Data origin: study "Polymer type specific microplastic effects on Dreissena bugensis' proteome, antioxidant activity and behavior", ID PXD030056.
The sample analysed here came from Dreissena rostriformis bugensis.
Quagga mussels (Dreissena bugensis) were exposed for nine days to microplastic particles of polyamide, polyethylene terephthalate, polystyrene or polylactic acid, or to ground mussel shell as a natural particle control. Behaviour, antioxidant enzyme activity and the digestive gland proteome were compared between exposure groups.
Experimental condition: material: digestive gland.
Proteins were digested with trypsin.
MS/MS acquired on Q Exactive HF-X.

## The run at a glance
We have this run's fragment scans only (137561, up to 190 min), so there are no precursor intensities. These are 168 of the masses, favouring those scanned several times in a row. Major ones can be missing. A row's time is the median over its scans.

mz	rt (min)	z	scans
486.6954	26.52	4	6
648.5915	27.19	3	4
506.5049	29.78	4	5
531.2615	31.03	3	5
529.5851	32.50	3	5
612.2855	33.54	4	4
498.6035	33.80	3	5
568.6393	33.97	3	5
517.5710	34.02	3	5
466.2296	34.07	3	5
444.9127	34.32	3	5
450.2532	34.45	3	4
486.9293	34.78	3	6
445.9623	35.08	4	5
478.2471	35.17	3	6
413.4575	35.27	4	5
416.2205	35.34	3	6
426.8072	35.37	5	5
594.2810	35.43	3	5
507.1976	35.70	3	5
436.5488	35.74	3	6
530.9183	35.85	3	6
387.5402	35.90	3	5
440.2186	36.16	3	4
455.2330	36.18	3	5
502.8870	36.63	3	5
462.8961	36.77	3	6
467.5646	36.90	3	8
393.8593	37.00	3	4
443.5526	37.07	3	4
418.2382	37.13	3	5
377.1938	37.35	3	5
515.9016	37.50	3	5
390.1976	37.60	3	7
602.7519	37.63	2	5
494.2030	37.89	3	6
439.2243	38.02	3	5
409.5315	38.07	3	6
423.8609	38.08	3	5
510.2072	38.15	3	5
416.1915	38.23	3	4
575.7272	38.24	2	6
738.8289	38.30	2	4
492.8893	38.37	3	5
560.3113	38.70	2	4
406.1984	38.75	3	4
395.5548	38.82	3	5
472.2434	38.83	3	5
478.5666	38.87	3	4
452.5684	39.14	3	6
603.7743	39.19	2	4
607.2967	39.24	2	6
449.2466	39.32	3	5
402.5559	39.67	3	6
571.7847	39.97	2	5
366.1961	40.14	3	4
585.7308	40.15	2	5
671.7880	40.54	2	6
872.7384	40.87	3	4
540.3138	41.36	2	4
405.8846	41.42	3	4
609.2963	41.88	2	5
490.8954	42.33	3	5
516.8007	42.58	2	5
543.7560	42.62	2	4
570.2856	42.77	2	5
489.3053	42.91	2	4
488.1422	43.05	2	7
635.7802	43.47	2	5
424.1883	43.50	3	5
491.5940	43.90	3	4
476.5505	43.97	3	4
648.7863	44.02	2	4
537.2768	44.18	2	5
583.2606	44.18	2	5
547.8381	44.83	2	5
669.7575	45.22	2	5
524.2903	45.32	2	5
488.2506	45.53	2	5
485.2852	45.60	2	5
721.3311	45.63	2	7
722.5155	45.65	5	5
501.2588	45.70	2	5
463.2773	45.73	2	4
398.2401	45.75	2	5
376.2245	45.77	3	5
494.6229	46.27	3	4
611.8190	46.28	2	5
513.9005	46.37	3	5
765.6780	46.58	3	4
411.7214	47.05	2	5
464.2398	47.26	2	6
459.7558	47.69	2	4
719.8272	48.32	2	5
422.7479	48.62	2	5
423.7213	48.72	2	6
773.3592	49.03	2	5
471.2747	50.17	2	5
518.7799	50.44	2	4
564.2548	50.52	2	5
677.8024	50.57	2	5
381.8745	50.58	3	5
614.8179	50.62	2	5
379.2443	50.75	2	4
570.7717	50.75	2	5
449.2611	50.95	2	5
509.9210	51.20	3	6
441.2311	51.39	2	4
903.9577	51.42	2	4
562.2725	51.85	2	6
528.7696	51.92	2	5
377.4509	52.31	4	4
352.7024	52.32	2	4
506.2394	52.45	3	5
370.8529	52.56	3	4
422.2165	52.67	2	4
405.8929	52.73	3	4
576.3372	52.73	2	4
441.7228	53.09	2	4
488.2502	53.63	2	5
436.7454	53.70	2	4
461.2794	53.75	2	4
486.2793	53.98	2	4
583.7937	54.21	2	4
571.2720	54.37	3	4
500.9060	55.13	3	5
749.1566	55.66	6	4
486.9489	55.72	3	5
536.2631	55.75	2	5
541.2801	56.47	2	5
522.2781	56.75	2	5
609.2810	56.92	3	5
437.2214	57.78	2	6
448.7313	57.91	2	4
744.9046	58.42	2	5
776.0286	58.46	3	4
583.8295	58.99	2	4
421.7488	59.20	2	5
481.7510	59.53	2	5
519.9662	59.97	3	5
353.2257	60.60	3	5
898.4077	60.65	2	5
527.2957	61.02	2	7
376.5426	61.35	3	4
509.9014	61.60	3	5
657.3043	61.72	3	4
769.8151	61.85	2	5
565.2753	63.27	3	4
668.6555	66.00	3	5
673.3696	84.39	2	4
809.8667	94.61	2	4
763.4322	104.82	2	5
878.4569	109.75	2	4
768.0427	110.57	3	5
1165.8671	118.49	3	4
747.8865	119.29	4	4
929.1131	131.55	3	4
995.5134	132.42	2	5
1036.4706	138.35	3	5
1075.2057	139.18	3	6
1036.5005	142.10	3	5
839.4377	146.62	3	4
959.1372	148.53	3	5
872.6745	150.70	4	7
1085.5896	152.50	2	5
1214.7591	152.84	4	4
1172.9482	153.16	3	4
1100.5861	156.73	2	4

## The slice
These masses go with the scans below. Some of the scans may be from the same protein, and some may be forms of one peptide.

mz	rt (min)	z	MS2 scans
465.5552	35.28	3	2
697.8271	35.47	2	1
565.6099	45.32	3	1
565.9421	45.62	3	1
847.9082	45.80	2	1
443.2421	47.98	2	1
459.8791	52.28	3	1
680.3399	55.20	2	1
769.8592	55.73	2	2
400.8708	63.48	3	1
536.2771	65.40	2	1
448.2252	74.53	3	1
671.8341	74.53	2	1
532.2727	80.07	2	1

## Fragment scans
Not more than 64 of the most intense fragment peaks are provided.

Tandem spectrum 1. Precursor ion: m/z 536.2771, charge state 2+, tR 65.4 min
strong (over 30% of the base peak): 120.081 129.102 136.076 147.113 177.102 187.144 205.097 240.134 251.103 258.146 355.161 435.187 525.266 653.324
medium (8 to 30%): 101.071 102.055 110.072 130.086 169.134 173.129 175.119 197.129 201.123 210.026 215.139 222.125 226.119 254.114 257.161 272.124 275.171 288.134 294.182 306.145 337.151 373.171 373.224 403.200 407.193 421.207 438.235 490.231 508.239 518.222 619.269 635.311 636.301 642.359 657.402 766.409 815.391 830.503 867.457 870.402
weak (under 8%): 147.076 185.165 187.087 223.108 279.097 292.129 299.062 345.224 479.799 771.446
Proposed peptides:
#1 GFTIQSYQK	0.99
From: Uncharacterized protein (DPMN_046564, A0A9D4D832, Dreissena polymorpha)
Annotated peaks: {"129.102": "y_1-H2O", "177.102": "a_2", "120.081": "immonium F", "136.076": "immonium Y", "251.103": "internal SY", "258.146": "y_2-NH3", "147.113": "y_1", "653.324": "y_5", "205.097": "b_2", "525.266": "y_4", "187.144": "internal TI-CO", "636.301": "y_5-NH3", "867.457": "y_7", "766.409": "y_6", "288.134": "b_3-H2O", "306.145": "b_3", "130.086": "y_1-NH3", "197.129": "internal TI-H2O", "508.239": "y_4-NH3", "101.071": "immonium Q", "635.311": "y_5-H2O", "275.171": "y_2", "438.235": "y_3", "257.161": "y_2-H2O", "421.207": "y_3-NH3", "215.139": "internal TI", "187.087": "b_2-H2O", "292.129": "internal YQ", "223.108": "internal SY-CO"}

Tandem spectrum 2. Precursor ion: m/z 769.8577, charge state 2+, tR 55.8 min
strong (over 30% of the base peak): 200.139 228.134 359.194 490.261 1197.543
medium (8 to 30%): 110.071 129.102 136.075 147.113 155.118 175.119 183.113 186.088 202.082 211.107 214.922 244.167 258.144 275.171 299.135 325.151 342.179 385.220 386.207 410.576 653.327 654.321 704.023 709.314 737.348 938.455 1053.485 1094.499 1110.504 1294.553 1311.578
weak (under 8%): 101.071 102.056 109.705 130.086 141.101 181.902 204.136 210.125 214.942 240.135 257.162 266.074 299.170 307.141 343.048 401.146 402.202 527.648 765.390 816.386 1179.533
Proposed peptides:
#1 NLNSGDGIDYSQQK	0.99
From: Uncharacterized protein (DPMN_046564, A0A9D4D832, Dreissena polymorpha)
Annotated peaks: {"200.139": "a_2", "228.134": "b_2", "490.261": "y_4", "1197.543": "y_11", "653.327": "y_5", "938.455": "y_8", "129.102": "y_1-H2O", "1110.504": "y_10", "1311.578": "y_12", "386.207": "y_3-NH3", "147.113": "y_1", "1053.485": "y_9", "275.171": "y_2", "136.075": "immonium Y", "325.151": "b_3-NH3", "342.179": "b_3", "202.082": "internal NS", "258.144": "y_2-NH3", "1294.553": "y_12-NH3", "385.220": "y_3-H2O", "211.107": "b_2-NH3", "130.086": "y_1-NH3", "1179.533": "y_11-H2O", "101.071": "immonium Q", "210.125": "b_2-H2O", "257.162": "y_2-H2O"}

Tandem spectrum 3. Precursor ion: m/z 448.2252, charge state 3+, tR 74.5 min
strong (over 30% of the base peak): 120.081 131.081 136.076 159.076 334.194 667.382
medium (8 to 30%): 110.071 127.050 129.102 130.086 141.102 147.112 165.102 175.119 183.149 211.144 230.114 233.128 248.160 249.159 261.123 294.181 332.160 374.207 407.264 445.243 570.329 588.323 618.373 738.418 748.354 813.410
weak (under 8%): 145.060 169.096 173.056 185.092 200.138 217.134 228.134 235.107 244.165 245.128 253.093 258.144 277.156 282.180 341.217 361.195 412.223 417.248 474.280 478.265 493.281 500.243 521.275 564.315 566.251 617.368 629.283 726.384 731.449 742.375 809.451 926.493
Proposed peptides:
#1 GDFPIALEHDTK	0.99
From: Uncharacterized protein (DPMN_046564, A0A9D4D832, Dreissena polymorpha)
Annotated peaks: {"120.081": "immonium F", "129.102": "y_1-H2O", "813.410": "y_7", "147.112": "y_1", "248.160": "y_2", "130.086": "y_1-NH3", "110.071": "immonium H", "926.493": "y_8", "500.243": "y_4", "173.056": "b_2", "282.180": "internal PIA", "742.375": "y_6", "629.283": "y_5", "145.060": "a_2"}

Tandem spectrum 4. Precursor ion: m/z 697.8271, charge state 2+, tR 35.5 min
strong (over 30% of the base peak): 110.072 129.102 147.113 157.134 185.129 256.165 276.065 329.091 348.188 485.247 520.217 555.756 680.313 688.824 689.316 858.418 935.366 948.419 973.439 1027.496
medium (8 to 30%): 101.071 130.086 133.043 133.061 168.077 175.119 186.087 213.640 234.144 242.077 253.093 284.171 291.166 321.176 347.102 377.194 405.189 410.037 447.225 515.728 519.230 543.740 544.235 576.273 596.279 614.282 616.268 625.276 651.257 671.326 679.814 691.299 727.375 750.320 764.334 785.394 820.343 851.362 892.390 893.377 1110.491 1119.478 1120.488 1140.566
Proposed peptides:
#1 QGVHDMLEHGGSK	0.99
From: Uncharacterized protein (DPMN_046564, A0A9D4D832, Dreissena polymorpha)
Annotated peaks: {"689.316": "parent-NH3^2", "110.072": "immonium H", "129.102": "y_1-H2O", "688.824": "parent-H2O^2", "348.188": "y_4", "973.439": "y_9", "520.217": "b_5-NH3", "485.247": "y_5", "555.756": "y_10^2", "858.418": "y_8", "147.113": "y_1", "1110.491": "y_10", "405.189": "b_4-NH3", "186.087": "b_2", "893.377": "b_8-NH3", "168.077": "b_2-H2O", "764.334": "b_7-NH3", "101.071": "a_1", "616.268": "b_12-NH3^2", "234.144": "y_2", "892.390": "b_8-H2O", "130.086": "y_1-NH3", "614.282": "y_6", "519.230": "b_5-H2O", "515.728": "b_9-NH3^2", "544.235": "b_10-NH3^2", "625.276": "y_12-NH3^2", "291.166": "y_3", "727.375": "y_7", "253.093": "internal HD", "543.740": "b_10-H2O^2", "651.257": "b_6-NH3", "596.279": "y_6-H2O"}

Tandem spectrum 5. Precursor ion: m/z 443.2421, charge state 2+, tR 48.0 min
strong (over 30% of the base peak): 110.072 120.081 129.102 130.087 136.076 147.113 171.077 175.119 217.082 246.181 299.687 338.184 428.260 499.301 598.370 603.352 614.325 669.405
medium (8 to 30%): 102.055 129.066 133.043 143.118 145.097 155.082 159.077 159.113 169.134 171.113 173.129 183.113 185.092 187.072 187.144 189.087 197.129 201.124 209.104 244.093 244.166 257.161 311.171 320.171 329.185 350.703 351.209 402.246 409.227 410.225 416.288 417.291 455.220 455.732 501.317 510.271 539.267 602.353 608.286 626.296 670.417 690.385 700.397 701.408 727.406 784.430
Proposed peptides:
#1 TDAPVNIR	0.99
From: Uncharacterized protein (DPMN_191617, A0A9D3Y5I0, Dreissena polymorpha)
Annotated peaks: {"598.370": "y_5", "217.082": "b_2", "175.119": "y_1", "669.405": "y_6", "299.687": "y_5^2", "189.087": "a_2", "501.317": "y_4", "784.430": "y_7", "402.246": "y_3", "311.171": "internal PVN"}

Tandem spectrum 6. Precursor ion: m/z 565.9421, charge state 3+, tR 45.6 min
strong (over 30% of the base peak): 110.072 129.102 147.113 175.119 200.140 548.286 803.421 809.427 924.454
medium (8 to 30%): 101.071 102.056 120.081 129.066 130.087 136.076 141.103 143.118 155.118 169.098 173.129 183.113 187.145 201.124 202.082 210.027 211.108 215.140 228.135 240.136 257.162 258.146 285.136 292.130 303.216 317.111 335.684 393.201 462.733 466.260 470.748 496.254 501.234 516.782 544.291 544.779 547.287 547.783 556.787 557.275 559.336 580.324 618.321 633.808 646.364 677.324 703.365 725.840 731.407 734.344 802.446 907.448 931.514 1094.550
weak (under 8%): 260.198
Proposed peptides:
#1 NLNSGDGIDYSQQKR with an M+1 precursor	0.99
From: Uncharacterized protein (DPMN_046564, A0A9D4D832, Dreissena polymorpha)
Annotated peaks: {"200.140": "a_2", "175.119": "y_1", "924.454": "y_7", "809.427": "y_6", "548.286": "y_9^2 13C", "646.364": "y_5", "136.076": "immonium Y", "228.135": "b_2", "547.783": "y_9^2", "677.324": "y_12^2", "101.071": "immonium Q", "734.344": "y_13^2", "462.733": "y_7^2", "559.336": "y_4", "211.108": "b_2-NH3", "303.216": "y_2", "317.111": "internal SGDG", "633.808": "y_11^2"}

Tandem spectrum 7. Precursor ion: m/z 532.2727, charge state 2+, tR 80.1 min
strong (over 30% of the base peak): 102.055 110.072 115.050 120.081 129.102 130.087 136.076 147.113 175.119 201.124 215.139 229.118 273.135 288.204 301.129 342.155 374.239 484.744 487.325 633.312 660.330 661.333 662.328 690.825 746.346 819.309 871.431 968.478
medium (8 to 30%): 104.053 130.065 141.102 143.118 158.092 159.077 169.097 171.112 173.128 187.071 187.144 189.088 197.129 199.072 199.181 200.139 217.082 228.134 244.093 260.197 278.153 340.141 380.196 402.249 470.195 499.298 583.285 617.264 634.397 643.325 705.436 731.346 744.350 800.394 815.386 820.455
Proposed peptides:
#1 GGEDAFINIK	0.99
From: Uncharacterized protein (DPMN_046564, A0A9D4D832, Dreissena polymorpha)
Annotated peaks: {"102.055": "immonium E", "120.081": "immonium F", "129.102": "y_1-H2O", "147.113": "y_1", "130.087": "y_1-NH3", "374.239": "y_3", "487.325": "y_4", "115.050": "b_2", "634.397": "y_5", "820.455": "y_7", "244.093": "b_3", "260.197": "y_2", "705.436": "y_6"}

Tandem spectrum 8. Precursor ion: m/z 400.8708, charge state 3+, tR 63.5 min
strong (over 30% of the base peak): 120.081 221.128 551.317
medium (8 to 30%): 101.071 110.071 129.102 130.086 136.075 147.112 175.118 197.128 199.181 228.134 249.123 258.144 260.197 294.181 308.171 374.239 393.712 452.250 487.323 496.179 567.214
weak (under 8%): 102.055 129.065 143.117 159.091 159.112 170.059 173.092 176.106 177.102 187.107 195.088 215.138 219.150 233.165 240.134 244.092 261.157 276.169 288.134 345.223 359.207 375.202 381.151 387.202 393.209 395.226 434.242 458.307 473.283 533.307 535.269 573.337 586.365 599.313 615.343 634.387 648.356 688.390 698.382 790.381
Relative to scan 7, this peptide measures about 137.06 Da heavier. Shared peaks include that scan's y_1, y_2, y_3, y_4 and y_5. Moved by the same mass: scan 7's b_3 to 381.151 (b_4 here).
Proposed peptides:
#1 HGGEDAFINIK	0.99
From: Uncharacterized protein (DPMN_046564, A0A9D4D832, Dreissena polymorpha)
Annotated peaks: {"120.081": "immonium F", "129.102": "y_1-H2O", "147.112": "y_1", "110.071": "immonium H", "496.179": "b_5", "130.086": "y_1-NH3", "487.323": "y_4", "567.214": "b_6", "374.239": "y_3", "260.197": "y_2", "381.151": "b_4", "195.088": "b_2", "244.092": "internal GGE", "375.202": "internal FIN", "634.387": "y_5", "102.055": "immonium E"}

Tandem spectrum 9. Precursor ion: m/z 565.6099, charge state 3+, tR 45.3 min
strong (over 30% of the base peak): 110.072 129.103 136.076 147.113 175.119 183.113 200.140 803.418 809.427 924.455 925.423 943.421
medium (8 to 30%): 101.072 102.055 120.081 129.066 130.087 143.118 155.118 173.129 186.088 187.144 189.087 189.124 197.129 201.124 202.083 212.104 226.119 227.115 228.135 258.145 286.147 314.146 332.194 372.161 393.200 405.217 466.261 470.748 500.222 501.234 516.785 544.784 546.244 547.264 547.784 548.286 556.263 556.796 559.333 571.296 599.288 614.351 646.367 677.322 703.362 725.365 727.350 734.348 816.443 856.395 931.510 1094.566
Against scan 2, this peptide measures about 156.11 Da heavier. The peaks in common include that scan's b_2. Moved by the same mass: scan 2's y_4 to 646.367 (y_5 here), y_5 to 809.427 (y_6 here), y_8 to 1094.566 (y_9 here).
Proposed peptides:
#1 NLNSGDGIDYSQQKR	0.99
From: Uncharacterized protein (DPMN_046564, A0A9D4D832, Dreissena polymorpha)
Annotated peaks: {"200.140": "a_2", "924.455": "y_7", "175.119": "y_1", "809.427": "y_6", "136.076": "immonium Y", "646.367": "y_5", "228.135": "b_2", "101.072": "immonium Q", "547.784": "y_9^2", "677.322": "y_12^2", "1094.566": "y_9", "734.348": "y_13^2", "405.217": "y_6^2", "559.333": "y_4"}
Probable second peptide in the scan: ANQIEIEGQK, charge 2, m/z 565.30; its peaks: y_1 147.113, b_2 186.088, b_3 314.146, y_3 332.194, y_6 703.362, y_7 816.443

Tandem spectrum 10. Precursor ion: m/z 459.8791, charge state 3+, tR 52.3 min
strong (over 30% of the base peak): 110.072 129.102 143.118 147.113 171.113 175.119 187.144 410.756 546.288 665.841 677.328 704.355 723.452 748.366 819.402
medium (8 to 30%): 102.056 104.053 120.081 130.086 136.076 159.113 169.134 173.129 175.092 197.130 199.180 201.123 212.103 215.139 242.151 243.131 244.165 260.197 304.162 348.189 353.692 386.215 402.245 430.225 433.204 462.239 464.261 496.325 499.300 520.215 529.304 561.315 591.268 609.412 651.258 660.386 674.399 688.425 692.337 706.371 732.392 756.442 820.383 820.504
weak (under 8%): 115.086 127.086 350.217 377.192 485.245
Relative to scan 4, the neutral mass is about 17.02 Da lighter. Recurring here: that scan's y_1, y_4 and y_5.
Proposed peptides:
#1 (pyro)-QGVHDMLEHGGSK	0.90
From: Uncharacterized protein (DPMN_046564, A0A9D4D832, Dreissena polymorpha)
Annotated peaks: {"129.102": "y_1-H2O", "110.072": "immonium H", "147.113": "y_1", "130.086": "y_1-NH3", "520.215": "b_5", "651.258": "b_6", "348.189": "y_4", "104.053": "immonium M", "102.056": "immonium E", "243.131": "y_5^2", "485.245": "y_5"}
Probable second peptide in the scan: VAAMLEER, charge 2, m/z 459.74; its peaks: b_2 171.113, y_1 175.119, b_3 242.151, y_2 304.162, y_3 433.204, y_4 546.288, y_5 677.328, y_6 748.366, y_7 819.402

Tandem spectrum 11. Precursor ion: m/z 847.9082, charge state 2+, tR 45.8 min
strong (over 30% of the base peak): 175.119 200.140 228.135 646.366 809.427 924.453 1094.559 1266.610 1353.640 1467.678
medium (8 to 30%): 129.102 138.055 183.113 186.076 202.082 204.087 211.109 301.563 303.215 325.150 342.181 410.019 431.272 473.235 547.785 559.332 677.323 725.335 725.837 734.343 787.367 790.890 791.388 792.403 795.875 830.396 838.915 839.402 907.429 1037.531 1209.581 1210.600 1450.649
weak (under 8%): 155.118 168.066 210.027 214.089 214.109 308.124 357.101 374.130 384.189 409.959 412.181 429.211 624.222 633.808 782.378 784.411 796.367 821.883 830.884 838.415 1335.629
The same neutral mass as scan 9, in a different charge state and at about the same time. The peaks in common include scan 9's y_4, y_5, y_6, y_7, y_9, y_9^2, y_12^2 and y_13^2.
Proposed peptides:
#1 NLNSGDGIDYSQQKR	0.99
From: Uncharacterized protein (DPMN_046564, A0A9D4D832, Dreissena polymorpha)
Annotated peaks: {"200.140": "a_2", "924.453": "y_7", "1094.559": "y_9", "809.427": "y_6", "228.135": "b_2", "1266.610": "y_11", "1353.640": "y_12", "1467.678": "y_13", "175.119": "y_1", "646.366": "y_5", "734.343": "y_13^2", "839.402": "parent-NH3^2", "1209.581": "y_10", "342.181": "b_3", "677.323": "y_12^2", "431.272": "y_3", "202.082": "internal NS", "211.109": "b_2-NH3", "547.785": "y_9^2", "325.150": "b_3-NH3", "559.332": "y_4", "791.388": "y_14^2 13C", "907.429": "y_7-NH3", "303.215": "y_2", "1037.531": "y_8", "725.837": "y_13-NH3^2", "790.890": "y_14^2", "725.335": "y_13-H2O^2", "792.403": "y_6-NH3", "1450.649": "y_13-NH3", "412.181": "b_4-NH3", "374.130": "internal NSGD", "633.808": "y_11^2", "429.211": "b_4", "1335.629": "y_12-H2O", "782.378": "y_14-NH3^2"}

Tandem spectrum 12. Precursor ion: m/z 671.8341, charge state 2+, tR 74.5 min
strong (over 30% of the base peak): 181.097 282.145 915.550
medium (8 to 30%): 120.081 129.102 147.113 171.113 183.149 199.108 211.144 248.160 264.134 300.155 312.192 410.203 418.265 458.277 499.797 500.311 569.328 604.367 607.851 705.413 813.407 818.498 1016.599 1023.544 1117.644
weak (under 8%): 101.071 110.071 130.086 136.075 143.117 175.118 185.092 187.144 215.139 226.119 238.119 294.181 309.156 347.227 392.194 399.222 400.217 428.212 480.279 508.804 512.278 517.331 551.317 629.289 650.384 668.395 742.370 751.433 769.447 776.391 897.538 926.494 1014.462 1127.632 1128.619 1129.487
The same neutral mass as scan 3, in a different charge state and at about the same time. Recurring here: scan 3's y_1, y_2, y_5, y_6, y_7 and y_8.
Proposed peptides:
#1 GDFPIALEHDTK	0.99
From: Uncharacterized protein (DPMN_046564, A0A9D4D832, Dreissena polymorpha)
Annotated peaks: {"120.081": "immonium F", "248.160": "y_2", "129.102": "y_1-H2O", "813.407": "y_7", "147.113": "y_1", "1023.544": "y_9", "926.494": "y_8", "512.278": "y_9^2", "742.370": "y_6", "130.086": "y_1-NH3", "629.289": "y_5", "110.071": "immonium H"}

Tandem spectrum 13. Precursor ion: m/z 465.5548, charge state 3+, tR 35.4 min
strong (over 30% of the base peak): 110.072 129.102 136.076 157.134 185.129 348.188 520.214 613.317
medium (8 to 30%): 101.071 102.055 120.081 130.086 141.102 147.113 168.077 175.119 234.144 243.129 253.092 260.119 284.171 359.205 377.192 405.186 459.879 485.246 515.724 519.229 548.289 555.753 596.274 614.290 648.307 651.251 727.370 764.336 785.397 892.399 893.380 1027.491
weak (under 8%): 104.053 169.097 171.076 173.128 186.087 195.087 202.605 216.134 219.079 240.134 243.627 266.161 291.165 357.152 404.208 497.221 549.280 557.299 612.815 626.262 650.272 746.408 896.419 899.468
The same neutral mass as scan 4, at another charge and at about the same time. Recurring here: scan 4's y_1, y_2, y_3, y_4, y_5, y_6, y_7 and y_10^2.
Proposed peptides:
#1 QGVHDMLEHGGSK	0.99
From: Uncharacterized protein (DPMN_046564, A0A9D4D832, Dreissena polymorpha)
Annotated peaks: {"110.072": "immonium H", "129.102": "y_1-H2O", "520.214": "b_5-NH3", "348.188": "y_4", "147.113": "y_1", "485.246": "y_5", "651.251": "b_6-NH3", "260.119": "b_5-H2O^2", "130.086": "y_1-NH3", "519.229": "b_5-H2O", "614.290": "y_6", "243.129": "y_5^2", "893.380": "b_8-NH3", "102.055": "immonium E", "459.879": "parent-NH3^3", "764.336": "b_7-NH3", "101.071": "a_1", "727.370": "y_7", "405.186": "b_4-NH3", "253.092": "internal HD", "555.753": "y_10^2", "596.274": "y_6-H2O", "515.724": "b_9-NH3^2", "234.144": "y_2", "892.399": "b_8-H2O", "168.077": "b_2-H2O", "404.208": "b_4-H2O", "650.272": "b_6-H2O", "216.134": "y_2-H2O", "195.087": "internal HG", "202.605": "b_4-H2O^2", "186.087": "b_2", "104.053": "immonium M", "291.165": "y_3"}

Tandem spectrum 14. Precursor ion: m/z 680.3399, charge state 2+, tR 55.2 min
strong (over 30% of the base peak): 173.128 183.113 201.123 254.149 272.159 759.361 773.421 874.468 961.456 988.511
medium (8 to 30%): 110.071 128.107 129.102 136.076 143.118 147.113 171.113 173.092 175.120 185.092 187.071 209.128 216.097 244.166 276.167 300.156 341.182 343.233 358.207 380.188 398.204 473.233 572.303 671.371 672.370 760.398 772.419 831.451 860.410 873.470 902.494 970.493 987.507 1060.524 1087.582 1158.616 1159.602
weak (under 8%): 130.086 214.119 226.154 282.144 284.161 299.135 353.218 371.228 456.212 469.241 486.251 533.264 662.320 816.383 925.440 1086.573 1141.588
Proposed peptides:
#1 EGIVTTPEQETR	0.99
From: Uncharacterized protein (DPMN_191617, A0A9D3Y5I0, Dreissena polymorpha)
Annotated peaks: {"759.361": "y_6", "961.456": "y_8", "272.159": "a_3", "1060.524": "y_9", "860.410": "y_7", "300.156": "b_3", "187.071": "b_2", "380.188": "y_6^2", "175.120": "y_1", "276.167": "y_2", "456.212": "internal TPEQ", "371.228": "internal GIVT", "533.264": "y_4", "282.144": "b_3-H2O"}

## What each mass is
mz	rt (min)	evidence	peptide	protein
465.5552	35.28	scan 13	QGVHDMLEHGGSK	Uncharacterized protein (A0A9D4D832)
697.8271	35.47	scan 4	QGVHDMLEHGGSK	Uncharacterized protein (A0A9D4D832)
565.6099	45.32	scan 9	NLNSGDGIDYSQQKR	Uncharacterized protein (A0A9D4D832)
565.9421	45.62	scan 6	NLNSGDGIDYSQQKR with an M+1 precursor	Uncharacterized protein (A0A9D4D832)
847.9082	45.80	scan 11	NLNSGDGIDYSQQKR	Uncharacterized protein (A0A9D4D832)
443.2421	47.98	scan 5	TDAPVNIR	Uncharacterized protein (A0A9D3Y5I0)
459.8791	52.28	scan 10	(pyro)-QGVHDMLEHGGSK	Uncharacterized protein (A0A9D4D832)
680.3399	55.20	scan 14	EGIVTTPEQETR	Uncharacterized protein (A0A9D3Y5I0)
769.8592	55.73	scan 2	NLNSGDGIDYSQQK	Uncharacterized protein (A0A9D4D832)
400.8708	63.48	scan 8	HGGEDAFINIK	Uncharacterized protein (A0A9D4D832)
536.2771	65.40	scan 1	GFTIQSYQK	Uncharacterized protein (A0A9D4D832)
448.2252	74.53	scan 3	GDFPIALEHDTK	Uncharacterized protein (A0A9D4D832)
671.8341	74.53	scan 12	GDFPIALEHDTK	Uncharacterized protein (A0A9D4D832)
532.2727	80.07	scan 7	GGEDAFINIK	Uncharacterized protein (A0A9D4D832)

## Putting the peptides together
- Scans 1, 2, 3, 4, 6, 7, 8, 9, 10, 11, 12 and 13: 7 peptides of Uncharacterized protein (DPMN_046564, A0A9D4D832, Dreissena polymorpha). These scans cover residues 29-37, 67-78, 117-129, 192-206 and 223-233 of its 245 residues.
- Scans 5 and 14: 2 peptides of Uncharacterized protein (DPMN_191617, A0A9D3Y5I0, Dreissena polymorpha). These scans cover residues 351-358 and 495-506 of its 511 residues.